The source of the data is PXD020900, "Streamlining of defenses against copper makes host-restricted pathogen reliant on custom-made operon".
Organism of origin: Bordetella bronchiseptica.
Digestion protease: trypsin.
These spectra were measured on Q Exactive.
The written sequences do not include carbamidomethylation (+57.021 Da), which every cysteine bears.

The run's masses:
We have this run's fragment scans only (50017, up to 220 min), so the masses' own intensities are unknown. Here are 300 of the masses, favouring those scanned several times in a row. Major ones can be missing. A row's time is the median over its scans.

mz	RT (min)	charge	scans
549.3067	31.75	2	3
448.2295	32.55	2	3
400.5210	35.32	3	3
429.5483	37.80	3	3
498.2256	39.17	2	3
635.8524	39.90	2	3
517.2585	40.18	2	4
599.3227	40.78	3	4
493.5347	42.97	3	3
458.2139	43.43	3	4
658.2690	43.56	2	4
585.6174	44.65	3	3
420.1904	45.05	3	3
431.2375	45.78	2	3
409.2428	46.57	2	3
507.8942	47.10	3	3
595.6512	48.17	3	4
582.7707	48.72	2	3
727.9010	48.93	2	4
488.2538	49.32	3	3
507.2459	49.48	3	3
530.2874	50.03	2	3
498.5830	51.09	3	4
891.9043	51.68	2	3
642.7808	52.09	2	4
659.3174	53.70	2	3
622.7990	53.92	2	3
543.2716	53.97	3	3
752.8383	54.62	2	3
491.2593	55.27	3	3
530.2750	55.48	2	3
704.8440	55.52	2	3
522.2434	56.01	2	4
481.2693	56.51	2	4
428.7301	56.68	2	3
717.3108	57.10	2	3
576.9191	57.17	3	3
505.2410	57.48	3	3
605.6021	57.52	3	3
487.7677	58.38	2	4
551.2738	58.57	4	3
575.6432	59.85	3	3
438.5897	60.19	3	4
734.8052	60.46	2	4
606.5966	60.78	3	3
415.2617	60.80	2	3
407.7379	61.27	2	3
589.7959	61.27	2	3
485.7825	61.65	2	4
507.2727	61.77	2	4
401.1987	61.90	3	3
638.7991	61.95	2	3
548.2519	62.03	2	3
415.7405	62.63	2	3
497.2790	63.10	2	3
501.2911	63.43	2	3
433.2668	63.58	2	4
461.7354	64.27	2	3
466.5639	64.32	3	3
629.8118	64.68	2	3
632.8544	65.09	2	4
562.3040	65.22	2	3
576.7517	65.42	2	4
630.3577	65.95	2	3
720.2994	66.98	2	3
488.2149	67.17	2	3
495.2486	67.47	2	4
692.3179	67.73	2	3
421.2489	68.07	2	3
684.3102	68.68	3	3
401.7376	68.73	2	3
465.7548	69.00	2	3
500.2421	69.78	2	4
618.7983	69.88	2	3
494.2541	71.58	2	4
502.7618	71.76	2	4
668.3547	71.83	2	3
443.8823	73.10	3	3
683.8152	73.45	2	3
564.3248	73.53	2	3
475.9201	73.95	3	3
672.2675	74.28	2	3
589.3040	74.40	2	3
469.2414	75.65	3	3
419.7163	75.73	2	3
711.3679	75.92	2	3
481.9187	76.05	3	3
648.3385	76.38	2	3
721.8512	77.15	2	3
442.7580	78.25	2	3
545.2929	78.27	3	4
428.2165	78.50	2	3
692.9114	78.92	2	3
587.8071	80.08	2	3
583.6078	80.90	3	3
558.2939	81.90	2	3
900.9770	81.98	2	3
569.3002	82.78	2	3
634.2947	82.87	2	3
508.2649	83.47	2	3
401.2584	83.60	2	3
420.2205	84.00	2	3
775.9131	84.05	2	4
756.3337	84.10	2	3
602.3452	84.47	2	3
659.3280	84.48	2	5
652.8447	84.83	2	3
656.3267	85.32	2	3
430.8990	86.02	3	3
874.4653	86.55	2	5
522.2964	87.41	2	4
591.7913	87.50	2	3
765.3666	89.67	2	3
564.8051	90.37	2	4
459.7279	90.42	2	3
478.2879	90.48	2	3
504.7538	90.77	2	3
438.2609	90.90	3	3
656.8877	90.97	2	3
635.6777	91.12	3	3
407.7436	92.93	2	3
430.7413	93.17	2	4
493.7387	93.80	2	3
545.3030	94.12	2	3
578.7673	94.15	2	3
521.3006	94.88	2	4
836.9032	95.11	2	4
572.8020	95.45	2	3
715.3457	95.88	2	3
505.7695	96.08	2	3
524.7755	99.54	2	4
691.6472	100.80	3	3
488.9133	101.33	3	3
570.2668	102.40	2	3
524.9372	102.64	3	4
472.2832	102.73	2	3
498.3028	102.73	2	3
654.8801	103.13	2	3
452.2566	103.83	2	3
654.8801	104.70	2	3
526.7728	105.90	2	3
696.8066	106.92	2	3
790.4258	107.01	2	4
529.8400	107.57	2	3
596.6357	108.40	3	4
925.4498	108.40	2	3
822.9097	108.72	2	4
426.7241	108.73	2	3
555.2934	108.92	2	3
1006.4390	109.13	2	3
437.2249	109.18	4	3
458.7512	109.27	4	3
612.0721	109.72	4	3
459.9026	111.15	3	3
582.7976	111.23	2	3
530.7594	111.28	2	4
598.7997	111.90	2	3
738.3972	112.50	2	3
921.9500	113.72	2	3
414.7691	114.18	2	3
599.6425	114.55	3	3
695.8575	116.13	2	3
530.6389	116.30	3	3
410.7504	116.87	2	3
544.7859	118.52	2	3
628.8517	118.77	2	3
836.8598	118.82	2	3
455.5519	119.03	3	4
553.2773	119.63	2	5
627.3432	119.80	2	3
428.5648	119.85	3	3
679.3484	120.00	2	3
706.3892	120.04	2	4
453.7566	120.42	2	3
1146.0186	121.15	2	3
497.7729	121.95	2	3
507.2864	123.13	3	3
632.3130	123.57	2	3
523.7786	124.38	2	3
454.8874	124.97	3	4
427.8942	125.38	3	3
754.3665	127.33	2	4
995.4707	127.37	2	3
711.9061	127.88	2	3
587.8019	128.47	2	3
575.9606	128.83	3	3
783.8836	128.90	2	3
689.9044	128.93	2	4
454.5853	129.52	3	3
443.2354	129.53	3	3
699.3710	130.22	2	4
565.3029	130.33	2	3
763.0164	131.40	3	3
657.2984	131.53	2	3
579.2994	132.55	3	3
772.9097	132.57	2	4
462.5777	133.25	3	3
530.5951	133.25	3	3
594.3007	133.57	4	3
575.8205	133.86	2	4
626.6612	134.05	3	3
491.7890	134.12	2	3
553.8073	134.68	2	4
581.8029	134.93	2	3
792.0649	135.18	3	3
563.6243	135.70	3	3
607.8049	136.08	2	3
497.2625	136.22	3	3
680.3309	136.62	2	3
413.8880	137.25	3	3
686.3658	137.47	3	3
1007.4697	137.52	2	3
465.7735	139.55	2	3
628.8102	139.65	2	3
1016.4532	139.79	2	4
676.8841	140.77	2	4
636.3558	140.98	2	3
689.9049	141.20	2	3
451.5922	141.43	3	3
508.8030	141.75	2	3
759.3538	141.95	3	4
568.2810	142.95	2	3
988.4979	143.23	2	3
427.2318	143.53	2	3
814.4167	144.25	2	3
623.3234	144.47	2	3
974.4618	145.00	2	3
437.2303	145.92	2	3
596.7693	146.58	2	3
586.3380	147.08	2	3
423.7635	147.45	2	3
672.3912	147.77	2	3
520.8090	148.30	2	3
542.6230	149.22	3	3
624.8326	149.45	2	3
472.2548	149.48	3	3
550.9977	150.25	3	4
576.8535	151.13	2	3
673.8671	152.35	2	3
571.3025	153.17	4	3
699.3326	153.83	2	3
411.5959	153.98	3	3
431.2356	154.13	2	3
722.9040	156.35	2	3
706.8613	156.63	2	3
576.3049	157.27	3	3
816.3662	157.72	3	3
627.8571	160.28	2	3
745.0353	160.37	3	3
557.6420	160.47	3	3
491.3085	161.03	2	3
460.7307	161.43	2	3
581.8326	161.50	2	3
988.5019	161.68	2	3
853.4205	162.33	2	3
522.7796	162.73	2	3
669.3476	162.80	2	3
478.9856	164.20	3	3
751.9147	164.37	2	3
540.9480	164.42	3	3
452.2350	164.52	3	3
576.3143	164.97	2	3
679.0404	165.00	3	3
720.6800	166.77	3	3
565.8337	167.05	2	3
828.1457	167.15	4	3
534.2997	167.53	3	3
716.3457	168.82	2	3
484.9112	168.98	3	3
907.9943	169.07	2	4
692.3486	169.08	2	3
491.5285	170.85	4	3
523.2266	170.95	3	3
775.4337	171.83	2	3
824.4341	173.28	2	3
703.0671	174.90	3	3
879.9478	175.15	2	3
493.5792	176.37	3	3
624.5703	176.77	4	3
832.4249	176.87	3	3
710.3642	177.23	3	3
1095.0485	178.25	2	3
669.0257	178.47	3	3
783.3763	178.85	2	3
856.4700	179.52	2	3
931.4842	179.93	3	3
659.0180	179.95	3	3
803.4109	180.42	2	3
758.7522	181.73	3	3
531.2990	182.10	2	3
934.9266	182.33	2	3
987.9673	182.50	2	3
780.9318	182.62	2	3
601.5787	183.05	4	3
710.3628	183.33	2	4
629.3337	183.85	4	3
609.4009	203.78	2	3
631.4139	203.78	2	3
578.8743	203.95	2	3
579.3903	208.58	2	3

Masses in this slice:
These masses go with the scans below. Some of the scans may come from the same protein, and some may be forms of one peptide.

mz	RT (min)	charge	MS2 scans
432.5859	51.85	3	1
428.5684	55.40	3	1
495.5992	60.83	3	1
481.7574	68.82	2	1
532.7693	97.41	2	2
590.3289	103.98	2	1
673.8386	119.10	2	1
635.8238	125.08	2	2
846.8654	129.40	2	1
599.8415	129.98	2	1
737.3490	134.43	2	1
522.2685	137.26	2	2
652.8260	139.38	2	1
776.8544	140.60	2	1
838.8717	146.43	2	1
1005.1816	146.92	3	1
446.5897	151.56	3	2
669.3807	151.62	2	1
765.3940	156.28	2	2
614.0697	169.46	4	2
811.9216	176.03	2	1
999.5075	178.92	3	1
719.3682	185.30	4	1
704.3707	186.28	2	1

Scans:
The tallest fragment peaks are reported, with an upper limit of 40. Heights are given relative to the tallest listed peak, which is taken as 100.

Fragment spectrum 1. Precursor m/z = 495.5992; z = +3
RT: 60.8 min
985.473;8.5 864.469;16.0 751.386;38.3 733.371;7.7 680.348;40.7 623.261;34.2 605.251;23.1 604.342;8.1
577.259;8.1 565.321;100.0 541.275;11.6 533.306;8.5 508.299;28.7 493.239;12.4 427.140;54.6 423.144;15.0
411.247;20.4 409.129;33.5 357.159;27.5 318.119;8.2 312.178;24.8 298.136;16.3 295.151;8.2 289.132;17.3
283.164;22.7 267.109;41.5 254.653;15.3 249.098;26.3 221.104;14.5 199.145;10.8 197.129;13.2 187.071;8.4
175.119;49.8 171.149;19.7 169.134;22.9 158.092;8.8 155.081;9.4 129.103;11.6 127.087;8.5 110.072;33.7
Peaks accounted for: 175.119 = y1; 541.275 = b5; 158.092 = y1-NH3; 533.306 = y5; 604.342 = y6
Proposed peptides:
* RPDATPATAATVASR, probability 0.90
Protein: Smr domain-containing protein (BB3913, A0A0H3LUQ0)
Probably mixed in: EHCPVLADGPVHR, 3+, precursor 496.25. Ions: 267.109 = b2; 312.178 = y2; 411.247 = y3; 427.140 = b3; 508.299 = y4; 565.321 = y5; 623.261 = b5; 680.348 = y6; 751.386 = y7; 864.469 = y8

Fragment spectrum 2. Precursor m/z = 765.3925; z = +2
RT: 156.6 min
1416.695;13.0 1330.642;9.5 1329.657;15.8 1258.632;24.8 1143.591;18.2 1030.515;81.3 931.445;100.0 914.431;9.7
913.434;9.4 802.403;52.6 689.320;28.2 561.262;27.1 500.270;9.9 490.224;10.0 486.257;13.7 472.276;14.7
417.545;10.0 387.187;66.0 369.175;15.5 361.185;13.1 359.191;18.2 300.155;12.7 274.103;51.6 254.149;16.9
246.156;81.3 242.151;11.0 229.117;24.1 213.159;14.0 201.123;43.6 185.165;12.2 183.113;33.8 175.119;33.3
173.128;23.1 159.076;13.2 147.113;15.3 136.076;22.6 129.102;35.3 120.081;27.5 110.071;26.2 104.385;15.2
Peaks accounted for: 931.445 = y8; 246.156 = y2; 1030.515 = y9; 387.187 = b4; 802.403 = y7; 274.103 = SAD internal; 201.123 = b2; 183.113 = b2-H2O; 175.119 = y1; 689.320 = y6; 561.262 = y5; 1258.632 = y11; 229.117 = DL internal; 173.128 = a2; 1143.591 = y10; 359.191 = a4; 254.149 = b3-H2O; 1329.657 = y12; 369.175 = b4-H2O; 472.276 = a5; 213.159 = LV internal; 159.076 = SA internal; 361.185 = y3; 1416.695 = y13; 300.155 = ADL internal; 185.165 = LV-CO internal; 242.151 = LQ internal; 490.224 = y4; 500.270 = b5; 914.431 = y8-H2O 13C; 913.434 = y8-H2O
Proposed peptides:
* ISADLVELQAEDAR, probability 0.99
Protein: PF03961 family protein (L490_4232, A0ABR4RJM0)

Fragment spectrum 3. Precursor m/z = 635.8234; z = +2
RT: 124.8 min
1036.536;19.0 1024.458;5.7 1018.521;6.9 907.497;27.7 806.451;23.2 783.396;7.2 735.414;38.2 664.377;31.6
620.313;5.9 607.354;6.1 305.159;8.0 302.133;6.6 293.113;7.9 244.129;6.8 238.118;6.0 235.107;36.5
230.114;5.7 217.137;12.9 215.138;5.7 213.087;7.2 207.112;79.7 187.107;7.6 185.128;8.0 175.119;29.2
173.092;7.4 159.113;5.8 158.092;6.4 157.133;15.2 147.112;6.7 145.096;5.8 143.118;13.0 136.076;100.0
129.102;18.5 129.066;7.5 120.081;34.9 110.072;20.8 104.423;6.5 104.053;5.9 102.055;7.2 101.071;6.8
Peaks accounted for: 136.076 = Y immonium; 207.112 = a2; 735.414 = y7; 235.107 = b2; 120.081 = F immonium; 664.377 = y6; 175.119 = y1; 907.497 = y9; 806.451 = y8; 1036.536 = y10; 157.133 = AI-CO internal; 305.159 = y2-NH3; 185.128 = AI internal; 293.113 = YE internal; 129.066 = AG internal; 173.092 = TA internal; 102.055 = E immonium; 1018.521 = y10-H2O; 101.071 = AG-CO internal; 244.129 = TAA internal; 302.133 = ETA internal; 158.092 = y1-NH3; 607.354 = y5; 145.096 = TA-CO internal; 230.114 = AGT internal
Proposed peptides:
* AYETAAGTAIFR, probability 0.99
Protein: Branched-chain-amino-acid aminotransferase (ilvE, A0ABR4RBG7)

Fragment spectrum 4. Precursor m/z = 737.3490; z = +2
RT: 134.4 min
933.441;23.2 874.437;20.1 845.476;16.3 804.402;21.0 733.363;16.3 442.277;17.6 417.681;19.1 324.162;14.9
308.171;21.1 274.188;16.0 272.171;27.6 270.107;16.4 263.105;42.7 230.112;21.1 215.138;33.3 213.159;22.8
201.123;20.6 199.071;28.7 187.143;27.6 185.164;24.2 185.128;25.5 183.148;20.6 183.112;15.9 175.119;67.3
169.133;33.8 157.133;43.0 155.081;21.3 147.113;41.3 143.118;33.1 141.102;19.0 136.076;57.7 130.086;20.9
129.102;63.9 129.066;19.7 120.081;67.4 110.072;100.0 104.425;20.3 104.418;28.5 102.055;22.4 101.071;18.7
Peaks accounted for: 175.119 = y1; 199.071 = b2-H2O; 933.441 = y8; 102.055 = E immonium; 804.402 = y7; 270.107 = b3-H2O; 733.363 = y6; 274.188 = y2
Proposed peptides:
* DTAGPVEACIGEVR, probability 0.85
Protein: PF03961 family protein (L490_4232, A0ABR4RJM0)

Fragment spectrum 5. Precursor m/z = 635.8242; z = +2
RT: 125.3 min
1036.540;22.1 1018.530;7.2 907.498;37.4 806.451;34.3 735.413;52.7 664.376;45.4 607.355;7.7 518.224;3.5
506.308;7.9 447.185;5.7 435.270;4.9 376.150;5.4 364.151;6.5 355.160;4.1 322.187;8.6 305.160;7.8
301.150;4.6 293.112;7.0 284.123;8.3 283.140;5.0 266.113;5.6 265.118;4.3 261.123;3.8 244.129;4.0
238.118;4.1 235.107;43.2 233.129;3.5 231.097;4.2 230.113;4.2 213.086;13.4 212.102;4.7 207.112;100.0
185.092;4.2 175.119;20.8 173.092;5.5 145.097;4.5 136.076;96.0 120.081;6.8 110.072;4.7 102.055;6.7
The same precursor as scan 3. The peaks in common include scan 3's b2, y1, y5, y6, y7, y8, y9 and y10.
Peaks accounted for: 207.112 = a2; 136.076 = Y immonium; 735.413 = y7; 664.376 = y6; 235.107 = b2; 907.498 = y9; 806.451 = y8; 1036.540 = y10; 175.119 = y1; 213.086 = ET-H2O internal; 322.187 = y2; 506.308 = y4; 305.160 = y2-NH3; 607.355 = y5; 1018.530 = y10-H2O; 293.112 = YE internal; 120.081 = F immonium; 102.055 = E immonium; 364.151 = b3; 447.185 = b4-H2O; 173.092 = TA internal; 435.270 = y3; 212.102 = AGT-H2O internal; 301.150 = TAAG internal; 145.097 = TA-CO internal; 265.118 = YE-CO internal; 231.097 = ET internal; 230.113 = AGT internal; 244.129 = TAA internal; 518.224 = b5-H2O
Proposed peptides:
* AYETAAGTAIFR, probability 0.99
Protein: Branched-chain-amino-acid aminotransferase (ilvE, A0ABR4RBG7)

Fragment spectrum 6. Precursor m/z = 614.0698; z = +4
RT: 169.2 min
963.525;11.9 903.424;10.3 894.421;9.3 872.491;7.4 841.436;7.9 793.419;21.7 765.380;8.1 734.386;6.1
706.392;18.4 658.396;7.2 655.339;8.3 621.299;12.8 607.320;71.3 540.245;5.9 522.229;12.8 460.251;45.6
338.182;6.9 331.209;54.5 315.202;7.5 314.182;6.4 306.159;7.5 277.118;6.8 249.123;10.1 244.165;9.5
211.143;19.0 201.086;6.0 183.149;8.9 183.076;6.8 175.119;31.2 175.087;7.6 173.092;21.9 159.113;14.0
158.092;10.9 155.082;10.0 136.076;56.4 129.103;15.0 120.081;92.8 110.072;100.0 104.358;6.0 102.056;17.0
Peaks accounted for: 110.072 = H immonium; 120.081 = F immonium; 607.320 = y5; 136.076 = Y immonium; 331.209 = y3; 460.251 = y4; 175.119 = y1; 173.092 = a2; 793.419 = y7; 706.392 = y6; 102.056 = a1; 621.299 = b6-H2O; 522.229 = b5-H2O; 963.525 = y9; 158.092 = y1-NH3; 249.123 = FE-CO internal; 655.339 = b12-H2O++; 765.380 = b14-H2O++; 338.182 = THV internal; 183.076 = b2-H2O; 277.118 = FE internal; 314.182 = y3-NH3; 734.386 = b7-H2O; 201.086 = b2; 540.245 = b5
Proposed peptides:
* EATTHVLTHSLHYGLSVFEGVR, probability 0.90
Protein: Branched-chain-amino-acid aminotransferase (ilvE, A0ABR4RBG7)

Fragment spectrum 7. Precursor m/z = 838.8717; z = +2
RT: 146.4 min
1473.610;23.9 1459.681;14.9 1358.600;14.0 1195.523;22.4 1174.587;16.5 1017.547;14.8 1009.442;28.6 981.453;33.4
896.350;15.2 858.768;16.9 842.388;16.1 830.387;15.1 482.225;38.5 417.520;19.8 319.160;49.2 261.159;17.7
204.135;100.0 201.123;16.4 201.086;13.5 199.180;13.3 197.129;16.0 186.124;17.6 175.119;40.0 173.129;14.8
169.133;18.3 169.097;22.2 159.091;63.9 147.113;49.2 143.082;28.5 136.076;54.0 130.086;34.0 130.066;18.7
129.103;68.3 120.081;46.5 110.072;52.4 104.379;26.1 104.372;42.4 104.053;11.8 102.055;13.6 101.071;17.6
Peaks accounted for: 204.135 = y2; 129.103 = y1-H2O; 159.091 = W immonium; 136.076 = Y immonium; 147.113 = y1; 319.160 = y3; 120.081 = F immonium; 482.225 = y4; 130.086 = y1-NH3; 981.453 = a9; 1009.442 = b9; 1473.610 = b12; 1195.523 = b10; 261.159 = FI internal; 186.124 = y2-H2O; 896.350 = b8; 104.053 = M immonium
Proposed peptides:
* SMSDRDGFIWYDGK, probability 0.90
Protein: Branched-chain-amino-acid aminotransferase (ilvE, A0ABR4RBG7)

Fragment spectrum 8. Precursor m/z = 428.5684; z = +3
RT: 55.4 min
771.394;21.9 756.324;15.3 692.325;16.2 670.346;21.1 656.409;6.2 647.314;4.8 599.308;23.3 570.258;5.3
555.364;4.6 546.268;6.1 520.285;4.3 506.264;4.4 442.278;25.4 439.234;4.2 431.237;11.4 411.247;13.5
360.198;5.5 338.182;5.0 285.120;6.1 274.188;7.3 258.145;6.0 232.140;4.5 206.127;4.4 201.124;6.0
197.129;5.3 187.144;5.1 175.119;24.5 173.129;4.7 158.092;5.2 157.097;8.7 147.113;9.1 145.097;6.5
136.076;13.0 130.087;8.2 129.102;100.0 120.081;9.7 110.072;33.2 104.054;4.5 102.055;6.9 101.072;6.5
Peaks accounted for: 110.072 = H immonium; 175.119 = y1; 599.308 = y5; 771.394 = y7; 670.346 = y6; 411.247 = y3; 274.188 = y2; 158.092 = y1-NH3; 104.054 = M immonium; 206.127 = y3++
Proposed peptides:
* VKGDITAGMHVR, probability 0.98
Protein: PF03961 family protein (L490_4232, A0ABR4RJM0)

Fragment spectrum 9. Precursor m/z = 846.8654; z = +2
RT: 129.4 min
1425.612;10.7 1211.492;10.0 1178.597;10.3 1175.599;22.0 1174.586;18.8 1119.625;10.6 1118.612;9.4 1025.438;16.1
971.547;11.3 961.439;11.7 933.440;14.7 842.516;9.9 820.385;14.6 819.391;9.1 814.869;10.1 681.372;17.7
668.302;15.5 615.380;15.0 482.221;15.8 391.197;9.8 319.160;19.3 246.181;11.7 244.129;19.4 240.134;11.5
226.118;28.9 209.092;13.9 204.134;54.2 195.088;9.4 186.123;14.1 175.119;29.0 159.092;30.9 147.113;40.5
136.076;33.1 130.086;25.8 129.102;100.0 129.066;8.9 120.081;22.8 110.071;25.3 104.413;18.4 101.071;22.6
Compared with scan 7, the neutral mass is about 15.99 Da heavier. Shared peaks include scan 7's y1, y2, y3 and y4. Shifted by that mass: scan 7's b9 to 1025.438.
Peaks accounted for: 129.102 = y1-H2O; 204.134 = y2; 147.113 = y1; 136.076 = Y immonium; 159.092 = W immonium; 130.086 = y1-NH3; 120.081 = F immonium; 319.160 = y3; 1025.438 = b9; 482.221 = y4; 668.302 = y5; 186.123 = y2-H2O; 961.439 = b9-CH4SO; 1425.612 = b12-CH4SO; 814.869 = precursor-CH4SO++
Proposed peptides:
* SM(ox)SDRDGFIWYDGK, probability 0.90
Protein: Branched-chain-amino-acid aminotransferase (ilvE, A0ABR4RBG7)

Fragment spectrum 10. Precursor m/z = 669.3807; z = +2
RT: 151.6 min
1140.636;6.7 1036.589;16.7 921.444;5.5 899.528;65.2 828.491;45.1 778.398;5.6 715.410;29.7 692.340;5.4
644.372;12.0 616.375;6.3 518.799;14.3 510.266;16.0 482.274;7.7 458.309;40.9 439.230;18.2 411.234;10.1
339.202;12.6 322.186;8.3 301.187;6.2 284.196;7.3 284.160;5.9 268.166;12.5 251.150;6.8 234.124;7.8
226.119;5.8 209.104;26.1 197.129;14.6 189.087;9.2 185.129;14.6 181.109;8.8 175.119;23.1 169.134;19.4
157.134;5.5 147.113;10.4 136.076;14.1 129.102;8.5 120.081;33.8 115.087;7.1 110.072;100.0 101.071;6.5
Peaks accounted for: 110.072 = H immonium; 899.528 = y9; 828.491 = y8; 458.309 = y4; 715.410 = y7; 209.104 = HA internal; 175.119 = y1; 439.230 = b4; 1036.589 = y10; 510.266 = b5; 185.129 = AL internal; 518.799 = y10++; 644.372 = y6; 411.234 = a4; 189.087 = b2; 181.109 = HA-CO internal; 322.186 = IHA internal; 482.274 = a5; 284.196 = LGL internal; 251.150 = IH internal; 284.160 = b3-H2O; 157.134 = AL-CO internal
Proposed peptides:
* STIHALAADLGLR, probability 0.99
Protein: Branched-chain-amino-acid aminotransferase (ilvE, A0ABR4RBG7)

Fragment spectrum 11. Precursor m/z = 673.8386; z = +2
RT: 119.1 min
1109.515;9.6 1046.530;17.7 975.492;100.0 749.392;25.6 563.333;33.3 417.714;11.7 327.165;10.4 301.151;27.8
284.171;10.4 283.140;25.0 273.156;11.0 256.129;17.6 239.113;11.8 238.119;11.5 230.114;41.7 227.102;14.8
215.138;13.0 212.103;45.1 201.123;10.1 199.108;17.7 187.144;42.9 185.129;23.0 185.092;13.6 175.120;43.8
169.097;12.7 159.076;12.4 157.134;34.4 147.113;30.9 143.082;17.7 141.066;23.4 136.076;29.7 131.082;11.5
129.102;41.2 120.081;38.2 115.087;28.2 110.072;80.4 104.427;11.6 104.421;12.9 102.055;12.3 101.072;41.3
Peaks accounted for: 975.492 = y9; 212.103 = b3-H2O; 175.120 = y1; 230.114 = b3; 120.081 = F immonium; 563.333 = y5; 115.087 = AA-CO internal; 301.151 = b4; 749.392 = y7; 283.140 = b4-H2O; 141.066 = b2-H2O; 199.108 = PE-CO internal; 1046.530 = y10; 143.082 = AA internal; 227.102 = PE internal; 169.097 = AP internal; 159.076 = b2; 102.055 = E immonium; 131.082 = a2; 273.156 = a4
Proposed peptides:
* ASAAAPEADVAAFR, probability 0.99
Protein: Smr domain-containing protein (BB3913, A0A0H3LUQ0)

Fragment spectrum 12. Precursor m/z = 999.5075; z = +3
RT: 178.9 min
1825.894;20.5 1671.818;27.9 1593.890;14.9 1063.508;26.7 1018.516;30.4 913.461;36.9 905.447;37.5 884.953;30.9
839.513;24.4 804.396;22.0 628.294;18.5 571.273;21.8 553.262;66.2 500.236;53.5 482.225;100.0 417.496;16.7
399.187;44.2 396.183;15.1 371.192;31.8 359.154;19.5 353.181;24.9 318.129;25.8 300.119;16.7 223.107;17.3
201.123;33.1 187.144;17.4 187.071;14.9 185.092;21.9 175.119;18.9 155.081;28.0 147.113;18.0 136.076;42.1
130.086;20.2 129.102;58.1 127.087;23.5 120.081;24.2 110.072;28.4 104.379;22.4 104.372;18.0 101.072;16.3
Peaks accounted for: 482.225 = b5-H2O; 553.262 = b6-H2O; 129.102 = y1-H2O; 500.236 = b5; 399.187 = b4; 136.076 = Y immonium; 905.447 = y9; 913.461 = y19++; 201.123 = TV internal; 371.192 = a4; 884.953 = y18++; 110.072 = H immonium; 155.081 = GP internal; 127.087 = GP-CO internal; 804.396 = y8; 571.273 = b6; 130.086 = y1-NH3; 359.154 = TAGE internal; 628.294 = b7; 147.113 = y1; 300.119 = b3; 101.072 = Q immonium; 187.071 = GE internal
Proposed peptides:
* (pyro)-QSTVTAGETITVGPPGSQQGVITGGTAHAYK, probability 0.90
Protein: PF03961 family protein (L490_4232, A0ABR4RJM0)

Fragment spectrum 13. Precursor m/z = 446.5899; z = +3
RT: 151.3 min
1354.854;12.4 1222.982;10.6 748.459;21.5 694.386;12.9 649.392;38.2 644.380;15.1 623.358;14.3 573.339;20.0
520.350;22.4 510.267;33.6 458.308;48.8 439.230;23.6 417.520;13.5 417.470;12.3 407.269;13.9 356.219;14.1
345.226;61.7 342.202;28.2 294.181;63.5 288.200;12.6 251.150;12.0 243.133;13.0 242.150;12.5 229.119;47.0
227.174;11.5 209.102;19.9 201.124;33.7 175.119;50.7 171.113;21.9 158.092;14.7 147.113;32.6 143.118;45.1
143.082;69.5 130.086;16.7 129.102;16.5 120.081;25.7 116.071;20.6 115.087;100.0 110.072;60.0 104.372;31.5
The same neutral mass as scan 10, at another charge and at about the same time. The peaks in common include that scan's b4, b5, y1, y4 and y6.
Peaks accounted for: 345.226 = y3; 110.072 = H immonium; 175.119 = y1; 458.308 = y4; 510.267 = b5; 439.230 = b4; 573.339 = y5; 644.380 = y6; 158.092 = y1-NH3; 623.358 = b6; 694.386 = b7; 288.200 = y2
Proposed peptides:
* STIHALAADLGLR, probability 0.99
Protein: Branched-chain-amino-acid aminotransferase (ilvE, A0ABR4RBG7)
Probably mixed in: AAVELLFK, 2+, precursor 445.77. Ions: 143.082 = b2; 147.113 = y1; 242.150 = b3; 294.181 = y2; 520.350 = y4; 649.392 = y5; 748.459 = y6

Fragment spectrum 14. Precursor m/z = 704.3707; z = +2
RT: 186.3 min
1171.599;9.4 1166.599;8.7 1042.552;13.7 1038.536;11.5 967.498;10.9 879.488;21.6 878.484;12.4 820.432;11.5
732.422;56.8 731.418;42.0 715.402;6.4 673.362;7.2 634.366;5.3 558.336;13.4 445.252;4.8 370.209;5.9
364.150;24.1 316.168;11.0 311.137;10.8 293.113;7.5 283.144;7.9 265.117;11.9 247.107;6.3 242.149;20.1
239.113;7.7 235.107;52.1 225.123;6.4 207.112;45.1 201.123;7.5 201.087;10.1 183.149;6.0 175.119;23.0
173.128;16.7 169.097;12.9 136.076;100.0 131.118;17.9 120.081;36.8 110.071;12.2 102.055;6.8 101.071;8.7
Peaks accounted for: 120.081 = F immonium; 175.119 = y1; 242.149 = b2; 558.336 = y5; 1038.536 = y9; 820.432 = y7; 967.498 = y8; 1166.599 = y10; 101.071 = Q immonium; 673.362 = y6; 225.123 = b2-NH3; 370.209 = b3; 445.252 = y4
Proposed peptides:
* LQQAFFDLVNGR, probability 0.99
Protein: Branched-chain-amino-acid aminotransferase (ilvE, A0ABR4RBG7)
Probably mixed in: YAEYFPAFIQR, 2+, precursor 702.85. Ions: 235.107 = b2; 364.150 = b3; 634.366 = y5; 731.418 = y6; 878.484 = y7

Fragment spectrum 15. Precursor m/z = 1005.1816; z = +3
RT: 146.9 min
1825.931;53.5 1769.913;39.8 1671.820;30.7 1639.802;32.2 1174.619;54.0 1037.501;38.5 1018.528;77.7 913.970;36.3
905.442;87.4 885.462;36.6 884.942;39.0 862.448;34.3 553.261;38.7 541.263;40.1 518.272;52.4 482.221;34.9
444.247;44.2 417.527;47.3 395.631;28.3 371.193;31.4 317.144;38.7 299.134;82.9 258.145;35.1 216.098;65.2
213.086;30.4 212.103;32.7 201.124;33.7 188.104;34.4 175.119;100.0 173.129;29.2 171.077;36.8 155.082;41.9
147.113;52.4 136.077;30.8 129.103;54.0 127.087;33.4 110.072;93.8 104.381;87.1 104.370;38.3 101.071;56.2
Against scan 12, the neutral mass is about 17.02 Da heavier. The peaks in common include that scan's y1, y9 and y18++. Shifted by that mass: that scan's b3 to 317.144.
Peaks accounted for: 110.072 = H immonium; 905.442 = y9; 299.134 = b3-H2O; 1018.528 = y10; 216.098 = b2; 101.071 = a1; 129.103 = y1-H2O; 1174.619 = y12; 1825.931 = y19; 147.113 = y1; 518.272 = y4; 155.082 = GP internal; 884.942 = y18++; 317.144 = b3; 258.145 = TVG internal; 188.104 = a2; 201.124 = TV internal; 127.087 = GP-CO internal; 136.077 = Y immonium; 1671.820 = y17; 173.129 = TV-CO internal
Proposed peptides:
* QSTVTAGETITVGPPGSQQGVITGGTAHAYK, probability 0.90
Protein: PF03961 family protein (L490_4232, A0ABR4RJM0)

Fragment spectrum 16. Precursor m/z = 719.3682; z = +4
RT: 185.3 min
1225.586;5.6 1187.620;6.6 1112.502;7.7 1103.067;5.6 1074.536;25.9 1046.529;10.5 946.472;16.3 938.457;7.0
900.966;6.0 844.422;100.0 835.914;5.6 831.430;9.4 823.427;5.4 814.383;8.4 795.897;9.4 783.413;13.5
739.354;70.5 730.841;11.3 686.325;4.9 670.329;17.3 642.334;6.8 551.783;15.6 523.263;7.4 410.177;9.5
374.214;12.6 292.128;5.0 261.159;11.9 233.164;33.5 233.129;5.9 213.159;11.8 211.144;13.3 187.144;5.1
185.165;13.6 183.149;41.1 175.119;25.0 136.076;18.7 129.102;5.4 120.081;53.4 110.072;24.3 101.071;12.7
Peaks accounted for: 844.422 = y14++; 739.354 = y12++; 120.081 = F immonium; 183.149 = IP-CO internal; 233.164 = a2; 1074.536 = b9; 175.119 = y1; 110.072 = H immonium; 136.076 = Y immonium; 670.329 = b6; 946.472 = b8; 551.783 = y9++; 783.413 = b7; 211.144 = IP internal; 101.071 = Q immonium; 374.214 = y3; 261.159 = b2; 730.841 = y12-NH3++; 1046.529 = y17++; 410.177 = NSAH internal; 831.430 = y7; 795.897 = y13++; 642.334 = a6; 1187.620 = b10; 900.966 = y15++; 1103.067 = y18++; 835.914 = y14-NH3++; 292.128 = YQ internal
Proposed peptides:
* LFNSAHIYQIPLPYDRDTLNEAQR, probability 0.99
Protein: Branched-chain-amino-acid aminotransferase (ilvE, A0ABR4RBG7)

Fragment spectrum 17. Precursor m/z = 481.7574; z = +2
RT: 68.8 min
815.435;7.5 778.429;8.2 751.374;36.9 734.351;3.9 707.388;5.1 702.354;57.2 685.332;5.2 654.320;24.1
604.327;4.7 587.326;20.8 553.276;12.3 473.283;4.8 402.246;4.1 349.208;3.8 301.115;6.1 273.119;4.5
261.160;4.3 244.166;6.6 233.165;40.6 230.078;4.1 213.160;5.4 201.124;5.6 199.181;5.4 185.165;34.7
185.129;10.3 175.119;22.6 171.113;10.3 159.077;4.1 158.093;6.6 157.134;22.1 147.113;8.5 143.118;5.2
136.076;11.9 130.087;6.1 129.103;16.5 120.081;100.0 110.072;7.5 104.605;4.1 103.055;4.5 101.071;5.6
Peaks accounted for: 120.081 = F immonium; 702.354 = y6; 233.165 = a2; 175.119 = y1; 587.326 = y5; 815.435 = y7; 158.093 = y1-NH3; 301.115 = DNA internal; 101.071 = Q immonium; 685.332 = y6-NH3; 473.283 = y4; 261.160 = b2; 230.078 = DN internal; 402.246 = y3
Proposed peptides:
* FIDNAQVR, probability 0.99
Protein: PF03961 family protein (L490_4232, A0ABR4RJM0)

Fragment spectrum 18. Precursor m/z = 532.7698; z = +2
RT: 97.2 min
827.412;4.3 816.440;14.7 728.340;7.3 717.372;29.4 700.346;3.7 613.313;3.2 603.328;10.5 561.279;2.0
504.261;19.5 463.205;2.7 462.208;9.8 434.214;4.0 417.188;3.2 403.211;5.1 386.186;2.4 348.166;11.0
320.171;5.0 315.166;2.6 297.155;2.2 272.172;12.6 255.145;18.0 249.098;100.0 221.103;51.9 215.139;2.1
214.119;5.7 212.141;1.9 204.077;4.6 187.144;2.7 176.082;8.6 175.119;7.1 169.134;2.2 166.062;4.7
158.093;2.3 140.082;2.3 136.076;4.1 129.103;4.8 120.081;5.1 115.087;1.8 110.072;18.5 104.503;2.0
Peaks accounted for: 249.098 = b2; 221.103 = a2; 717.372 = y6; 504.261 = y4; 110.072 = H immonium; 255.145 = y2-NH3; 816.440 = y7; 272.172 = y2; 348.166 = b3; 603.328 = y5; 462.208 = b4; 175.119 = y1; 214.119 = VN internal; 403.211 = y3; 320.171 = a3; 434.214 = a4; 700.346 = y6-NH3; 315.166 = NVT internal; 386.186 = y3-NH3; 158.093 = y1-NH3; 297.155 = NVT-H2O internal; 561.279 = b5
Proposed peptides:
* (pyro)-QHVNVTMPR, probability 0.99
Protein: Branched-chain-amino-acid aminotransferase (ilvE, A0ABR4RBG7)

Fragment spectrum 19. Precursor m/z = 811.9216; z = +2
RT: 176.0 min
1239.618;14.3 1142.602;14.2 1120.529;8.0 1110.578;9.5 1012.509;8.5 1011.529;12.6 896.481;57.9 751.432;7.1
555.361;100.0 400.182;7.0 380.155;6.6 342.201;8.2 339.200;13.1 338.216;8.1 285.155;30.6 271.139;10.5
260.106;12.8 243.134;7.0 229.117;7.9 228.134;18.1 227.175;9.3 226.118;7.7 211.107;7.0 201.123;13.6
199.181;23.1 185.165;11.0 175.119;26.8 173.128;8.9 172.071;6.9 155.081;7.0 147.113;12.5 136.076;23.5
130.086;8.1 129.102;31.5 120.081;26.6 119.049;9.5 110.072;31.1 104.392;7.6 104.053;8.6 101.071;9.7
Peaks accounted for: 555.361 = y5; 896.481 = y8; 285.155 = b3; 175.119 = y1; 199.181 = LL-CO internal; 228.134 = b2; 1239.618 = y11; 201.123 = VE-CO internal; 271.139 = NGV internal; 1110.578 = y10; 227.175 = LL internal; 229.117 = VE internal; 155.081 = PG internal; 211.107 = b2-NH3; 400.182 = NGVE internal; 172.071 = NG internal
Proposed peptides:
* LNGVEVDPEDPGLLR, probability 0.99
Protein: PF03961 family protein (L490_4232, A0ABR4RJM0)

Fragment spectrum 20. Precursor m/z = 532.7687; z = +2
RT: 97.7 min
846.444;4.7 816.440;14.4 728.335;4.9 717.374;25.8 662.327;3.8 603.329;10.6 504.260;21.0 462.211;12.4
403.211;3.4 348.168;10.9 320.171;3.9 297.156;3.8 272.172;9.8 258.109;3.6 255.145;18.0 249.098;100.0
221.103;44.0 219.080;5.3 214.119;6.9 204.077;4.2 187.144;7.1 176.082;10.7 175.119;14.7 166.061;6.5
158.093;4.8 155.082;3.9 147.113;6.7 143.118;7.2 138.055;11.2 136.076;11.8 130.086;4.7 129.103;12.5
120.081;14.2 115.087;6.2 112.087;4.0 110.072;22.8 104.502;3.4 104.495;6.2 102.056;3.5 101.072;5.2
The same precursor as scan 18. Shared peaks include scan 18's b4, y1, y2, y3, y4, y5, y6 and y7.
Peaks accounted for: 249.098 = b2; 221.103 = a2; 717.374 = y6; 110.072 = H immonium; 504.260 = y4; 255.145 = y2-NH3; 175.119 = y1; 816.440 = y7; 462.211 = b4; 348.168 = b3; 603.329 = y5; 272.172 = y2; 214.119 = VN internal; 101.072 = Q immonium; 158.093 = y1-NH3; 112.087 = R-NH3 immonium; 320.171 = a3; 662.327 = b6; 403.211 = y3
Proposed peptides:
* (pyro)-QHVNVTMPR, probability 0.99
Protein: Branched-chain-amino-acid aminotransferase (ilvE, A0ABR4RBG7)

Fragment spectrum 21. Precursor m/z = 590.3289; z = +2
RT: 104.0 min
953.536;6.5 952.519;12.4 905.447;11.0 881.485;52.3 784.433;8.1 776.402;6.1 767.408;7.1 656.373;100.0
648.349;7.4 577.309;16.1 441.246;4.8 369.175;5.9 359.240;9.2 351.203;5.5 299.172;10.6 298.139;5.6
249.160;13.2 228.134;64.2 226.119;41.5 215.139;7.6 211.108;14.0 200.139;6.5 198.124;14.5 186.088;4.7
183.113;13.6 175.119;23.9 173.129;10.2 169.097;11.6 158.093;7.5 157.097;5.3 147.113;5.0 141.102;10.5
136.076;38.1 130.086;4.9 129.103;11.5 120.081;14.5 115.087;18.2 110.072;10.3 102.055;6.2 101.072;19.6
Peaks accounted for: nothing assigned
Proposed peptides: unknown

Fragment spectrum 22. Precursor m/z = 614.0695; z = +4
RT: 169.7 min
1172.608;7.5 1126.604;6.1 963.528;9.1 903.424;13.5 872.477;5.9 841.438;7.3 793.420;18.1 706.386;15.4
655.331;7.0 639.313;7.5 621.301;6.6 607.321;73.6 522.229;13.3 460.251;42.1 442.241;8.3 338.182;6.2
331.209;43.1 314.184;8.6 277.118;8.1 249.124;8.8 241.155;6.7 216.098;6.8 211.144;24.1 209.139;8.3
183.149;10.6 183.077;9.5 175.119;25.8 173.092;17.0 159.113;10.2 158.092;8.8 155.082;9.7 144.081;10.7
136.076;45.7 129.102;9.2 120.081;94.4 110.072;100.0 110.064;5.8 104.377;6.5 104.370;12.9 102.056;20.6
Same precursor as scan 6. Shared peaks include scan 6's y1, y3, y4, y5, y6, y7 and y9.
Peaks accounted for: 110.072 = H immonium; 120.081 = F immonium; 607.321 = y5; 136.076 = Y immonium; 331.209 = y3; 460.251 = y4; 175.119 = y1; 102.056 = a1; 793.420 = y7; 173.092 = a2; 706.386 = y6; 522.229 = b5-H2O; 183.077 = b2-H2O; 963.528 = y9; 249.124 = FE-CO internal; 158.092 = y1-NH3; 314.184 = y3-NH3; 442.241 = y4-H2O; 277.118 = FE internal; 639.313 = b6; 1172.608 = b11-H2O; 655.331 = b12-H2O++; 621.301 = b6-H2O; 338.182 = THV internal
Proposed peptides:
* EATTHVLTHSLHYGLSVFEGVR, probability 0.90
Protein: Branched-chain-amino-acid aminotransferase (ilvE, A0ABR4RBG7)

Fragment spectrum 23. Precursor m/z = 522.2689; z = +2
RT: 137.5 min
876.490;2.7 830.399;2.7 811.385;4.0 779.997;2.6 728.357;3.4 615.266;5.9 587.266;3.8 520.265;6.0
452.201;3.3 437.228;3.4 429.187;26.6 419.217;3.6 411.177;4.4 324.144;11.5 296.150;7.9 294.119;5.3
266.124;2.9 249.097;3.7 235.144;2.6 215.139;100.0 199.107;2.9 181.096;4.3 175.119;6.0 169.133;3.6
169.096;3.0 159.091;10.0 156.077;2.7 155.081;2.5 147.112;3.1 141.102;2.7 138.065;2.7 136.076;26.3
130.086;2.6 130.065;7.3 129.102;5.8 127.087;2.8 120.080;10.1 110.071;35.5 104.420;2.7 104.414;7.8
Peaks accounted for: 215.139 = y2; 110.071 = H immonium; 429.187 = b3; 136.076 = Y immonium; 324.144 = HW internal; 159.091 = W immonium; 296.150 = HW-CO internal; 615.266 = b4; 411.177 = b3-H2O; 181.096 = TP-H2O internal; 811.385 = b6-H2O; 437.228 = HWL internal; 728.357 = b5; 452.201 = QHW internal; 199.107 = TP internal; 266.124 = QH internal
Proposed peptides:
* YQHWLTPV, probability 0.98
Protein: Branched-chain-amino-acid aminotransferase (ilvE, A0ABR4RBG7)

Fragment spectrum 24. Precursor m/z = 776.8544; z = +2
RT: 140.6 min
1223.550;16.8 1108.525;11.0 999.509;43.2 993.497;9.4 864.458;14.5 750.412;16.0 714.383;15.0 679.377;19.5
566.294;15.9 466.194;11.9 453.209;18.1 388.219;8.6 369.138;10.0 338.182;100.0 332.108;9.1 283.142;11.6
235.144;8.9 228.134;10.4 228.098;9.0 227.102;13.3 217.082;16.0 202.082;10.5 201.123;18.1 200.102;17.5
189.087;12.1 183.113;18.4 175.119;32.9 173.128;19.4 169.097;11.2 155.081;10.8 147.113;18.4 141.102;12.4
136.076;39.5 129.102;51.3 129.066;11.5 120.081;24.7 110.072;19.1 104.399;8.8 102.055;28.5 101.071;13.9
Peaks accounted for: 338.182 = y2; 136.076 = Y immonium; 175.119 = y1; 102.055 = E immonium; 679.377 = y5; 173.128 = a2; 183.113 = b2-H2O; 201.123 = b2; 453.209 = y3; 1223.550 = y10; 217.082 = SE internal; 750.412 = y6; 566.294 = y4; 864.458 = y7; 189.087 = SE-CO internal; 1108.525 = y9; 993.497 = y8; 332.108 = SED internal
Proposed peptides:
* LSEDDENAIIDYR, probability 0.90
Protein: PF03961 family protein (L490_4232, A0ABR4RJM0)

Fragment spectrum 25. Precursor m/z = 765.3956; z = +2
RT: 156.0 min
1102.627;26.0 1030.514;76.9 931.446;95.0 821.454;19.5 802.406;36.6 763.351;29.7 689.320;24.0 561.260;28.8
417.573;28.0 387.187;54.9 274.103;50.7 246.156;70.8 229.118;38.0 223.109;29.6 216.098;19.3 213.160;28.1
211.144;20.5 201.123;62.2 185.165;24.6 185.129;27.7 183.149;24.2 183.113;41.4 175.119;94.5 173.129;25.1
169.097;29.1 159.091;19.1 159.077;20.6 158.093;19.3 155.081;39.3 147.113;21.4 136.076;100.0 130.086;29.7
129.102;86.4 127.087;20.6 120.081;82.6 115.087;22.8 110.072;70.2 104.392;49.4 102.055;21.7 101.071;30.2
Same precursor as scan 2. The peaks in common include scan 2's b4, y1, y2, y5, y6, y7, y8 and y9.
Peaks accounted for: 931.446 = y8; 175.119 = y1; 1030.514 = y9; 246.156 = y2; 201.123 = b2; 387.187 = b4; 274.103 = SAD internal; 183.113 = b2-H2O; 802.406 = y7; 101.071 = Q immonium; 561.260 = y5; 173.129 = a2; 689.320 = y6; 102.055 = E immonium; 158.093 = y1-NH3
Proposed peptides:
* ISADLVELQAEDAR, probability 0.99
Protein: PF03961 family protein (L490_4232, A0ABR4RJM0)

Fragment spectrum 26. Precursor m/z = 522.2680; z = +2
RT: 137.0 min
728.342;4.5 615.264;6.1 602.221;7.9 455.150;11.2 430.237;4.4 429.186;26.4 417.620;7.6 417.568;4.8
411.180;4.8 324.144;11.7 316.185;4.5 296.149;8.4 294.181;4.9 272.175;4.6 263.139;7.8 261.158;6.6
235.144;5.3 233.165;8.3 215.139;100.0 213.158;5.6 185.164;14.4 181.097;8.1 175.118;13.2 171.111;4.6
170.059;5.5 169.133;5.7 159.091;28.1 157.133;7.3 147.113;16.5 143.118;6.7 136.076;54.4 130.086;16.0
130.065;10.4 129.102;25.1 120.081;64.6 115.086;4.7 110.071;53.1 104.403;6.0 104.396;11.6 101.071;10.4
Same precursor as scan 23. The peaks in common include scan 23's b3, b4, b5 and y2.
Peaks accounted for: 215.139 = y2; 136.076 = Y immonium; 110.071 = H immonium; 159.091 = W immonium; 429.186 = b3; 324.144 = HW internal; 101.071 = Q immonium; 296.149 = HW-CO internal; 615.264 = b4; 411.180 = b3-H2O; 316.185 = y3; 728.342 = b5
Proposed peptides:
* YQHWLTPV, probability 0.95
Protein: Branched-chain-amino-acid aminotransferase (ilvE, A0ABR4RBG7)

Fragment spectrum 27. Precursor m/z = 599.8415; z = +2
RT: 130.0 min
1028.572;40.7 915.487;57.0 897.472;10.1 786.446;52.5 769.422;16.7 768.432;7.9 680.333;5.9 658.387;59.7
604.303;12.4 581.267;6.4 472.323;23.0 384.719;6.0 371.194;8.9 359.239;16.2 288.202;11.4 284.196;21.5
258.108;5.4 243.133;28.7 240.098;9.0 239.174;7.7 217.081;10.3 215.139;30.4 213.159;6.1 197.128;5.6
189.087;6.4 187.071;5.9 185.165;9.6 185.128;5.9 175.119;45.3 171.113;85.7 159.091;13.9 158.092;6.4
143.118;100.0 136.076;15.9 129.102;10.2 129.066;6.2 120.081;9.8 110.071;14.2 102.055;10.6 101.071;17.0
Peaks accounted for: 143.118 = a2; 171.113 = b2; 658.387 = y6; 915.487 = y8; 786.446 = y7; 175.119 = y1; 1028.572 = y9; 215.139 = LE-CO internal; 243.133 = LE internal; 472.323 = y4; 284.196 = b3; 101.071 = Q immonium; 769.422 = y7-NH3; 359.239 = y3; 288.202 = y2; 102.055 = E immonium; 897.472 = y8-H2O; 185.165 = VL-CO internal; 240.098 = EQ-H2O internal; 371.194 = LEQ internal; 768.432 = y7-H2O; 158.092 = y1-NH3; 213.159 = VL internal; 384.719 = y7-H2O++; 187.071 = GE internal; 185.128 = LA internal; 258.108 = EQ internal
Proposed peptides:
* AVLEQGELAIR, probability 0.99
Protein: PF03961 family protein (L490_4232, A0ABR4RJM0)

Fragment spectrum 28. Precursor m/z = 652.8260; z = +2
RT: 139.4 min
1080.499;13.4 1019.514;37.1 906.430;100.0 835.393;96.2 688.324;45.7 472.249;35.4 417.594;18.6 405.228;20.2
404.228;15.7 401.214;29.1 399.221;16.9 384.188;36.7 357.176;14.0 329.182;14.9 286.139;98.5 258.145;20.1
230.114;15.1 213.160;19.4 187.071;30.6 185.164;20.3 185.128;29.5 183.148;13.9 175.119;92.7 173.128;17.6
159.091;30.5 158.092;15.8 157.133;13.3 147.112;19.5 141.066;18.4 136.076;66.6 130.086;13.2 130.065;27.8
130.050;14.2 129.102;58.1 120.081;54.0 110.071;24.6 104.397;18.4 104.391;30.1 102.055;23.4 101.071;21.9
Peaks accounted for: 906.430 = y8; 286.139 = b3; 835.393 = y7; 175.119 = y1; 120.081 = F immonium; 688.324 = y6; 1019.514 = y9; 384.188 = y3-NH3; 472.249 = y4; 187.071 = b2; 185.128 = LA internal; 401.214 = y3; 102.055 = E immonium; 185.164 = VL-CO internal; 258.145 = a3; 213.160 = VL internal; 399.221 = b4; 158.092 = y1-NH3; 157.133 = LA-CO internal
Proposed peptides:
* ADVLAFSEAPER, probability 0.99
Protein: Smr domain-containing protein (BB3913, A0A0H3LUQ0)

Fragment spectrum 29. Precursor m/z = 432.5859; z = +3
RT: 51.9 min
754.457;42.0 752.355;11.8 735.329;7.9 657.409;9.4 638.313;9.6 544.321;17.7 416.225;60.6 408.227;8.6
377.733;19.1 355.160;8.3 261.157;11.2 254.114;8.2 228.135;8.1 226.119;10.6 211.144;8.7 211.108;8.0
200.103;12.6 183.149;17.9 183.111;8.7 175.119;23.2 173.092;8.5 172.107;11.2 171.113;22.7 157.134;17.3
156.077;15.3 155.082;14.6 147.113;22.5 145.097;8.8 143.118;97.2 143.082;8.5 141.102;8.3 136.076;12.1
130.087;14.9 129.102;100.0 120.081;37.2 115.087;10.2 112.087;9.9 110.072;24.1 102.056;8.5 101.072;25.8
Peaks accounted for: 143.118 = a2; 416.225 = y4; 754.457 = y7; 101.072 = Q immonium; 175.119 = y1; 171.113 = b2; 377.733 = y7++; 544.321 = y5; 200.103 = y4-NH3++; 112.087 = R-NH3 immonium; 657.409 = y6
Proposed peptides:
* AVQAATPLKPSGR, probability 0.99
Protein: Smr domain-containing protein (BB3913, A0A0H3LUQ0)

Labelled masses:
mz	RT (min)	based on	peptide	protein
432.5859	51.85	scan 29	AVQAATPLKPSGR	Smr domain-containing protein (A0A0H3LUQ0)
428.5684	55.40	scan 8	VKGDITAGMHVR	PF03961 family protein (A0ABR4RJM0)
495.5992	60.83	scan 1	RPDATPATAATVASR	Smr domain-containing protein (A0A0H3LUQ0)
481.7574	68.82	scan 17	FIDNAQVR	PF03961 family protein (A0ABR4RJM0)
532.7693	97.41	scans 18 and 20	(pyro)-QHVNVTMPR	ilvE
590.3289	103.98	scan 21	unknown	-
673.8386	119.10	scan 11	ASAAAPEADVAAFR	Smr domain-containing protein (A0A0H3LUQ0)
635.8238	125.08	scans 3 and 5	AYETAAGTAIFR	ilvE
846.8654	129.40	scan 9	SM(ox)SDRDGFIWYDGK	ilvE
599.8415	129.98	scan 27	AVLEQGELAIR	PF03961 family protein (A0ABR4RJM0)
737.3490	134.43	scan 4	DTAGPVEACIGEVR	PF03961 family protein (A0ABR4RJM0)
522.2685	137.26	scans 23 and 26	YQHWLTPV	ilvE
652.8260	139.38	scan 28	ADVLAFSEAPER	Smr domain-containing protein (A0A0H3LUQ0)
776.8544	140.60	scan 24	LSEDDENAIIDYR	PF03961 family protein (A0ABR4RJM0)
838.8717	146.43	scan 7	SMSDRDGFIWYDGK	ilvE
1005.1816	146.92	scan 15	QSTVTAGETITVGPPGSQQGVITGGTAHAYK	PF03961 family protein (A0ABR4RJM0)
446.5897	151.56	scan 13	STIHALAADLGLR	ilvE
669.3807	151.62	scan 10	STIHALAADLGLR	ilvE
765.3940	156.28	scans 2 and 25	ISADLVELQAEDAR	PF03961 family protein (A0ABR4RJM0)
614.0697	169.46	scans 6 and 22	EATTHVLTHSLHYGLSVFEGVR	ilvE
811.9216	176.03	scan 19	LNGVEVDPEDPGLLR	PF03961 family protein (A0ABR4RJM0)
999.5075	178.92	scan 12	(pyro)-QSTVTAGETITVGPPGSQQGVITGGTAHAYK	PF03961 family protein (A0ABR4RJM0)
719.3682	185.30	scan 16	LFNSAHIYQIPLPYDRDTLNEAQR	ilvE
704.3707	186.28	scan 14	LQQAFFDLVNGR	ilvE

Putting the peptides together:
- Scans 1, 11, 28 and 29: 4 peptides of Smr domain-containing protein (BB3913, A0A0H3LUQ0). These scans cover residues 19-32, 34-46, 51-65 and 180-191 of its 211 residues.
- Scans 2, 4, 8, 12, 15, 17, 19, 24, 25 and 27: 8 peptides of PF03961 family protein (L490_4232, A0ABR4RJM0). These scans cover residues 65-78, 168-180, 228-242, 282-293, 350-357, 370-400, 475-488 and 531-541 of its 541 residues.
- Scans 3, 5, 6, 7, 9, 10, 13, 14, 16, 18, 20, 22, 23 and 26: 8 peptides of Branched-chain-amino-acid aminotransferase (ilvE, A0ABR4RBG7). These scans cover residues 2-15, 21-54, 62-85, 150-158, 223-235, 284-295 and 299-306 of its 306 residues.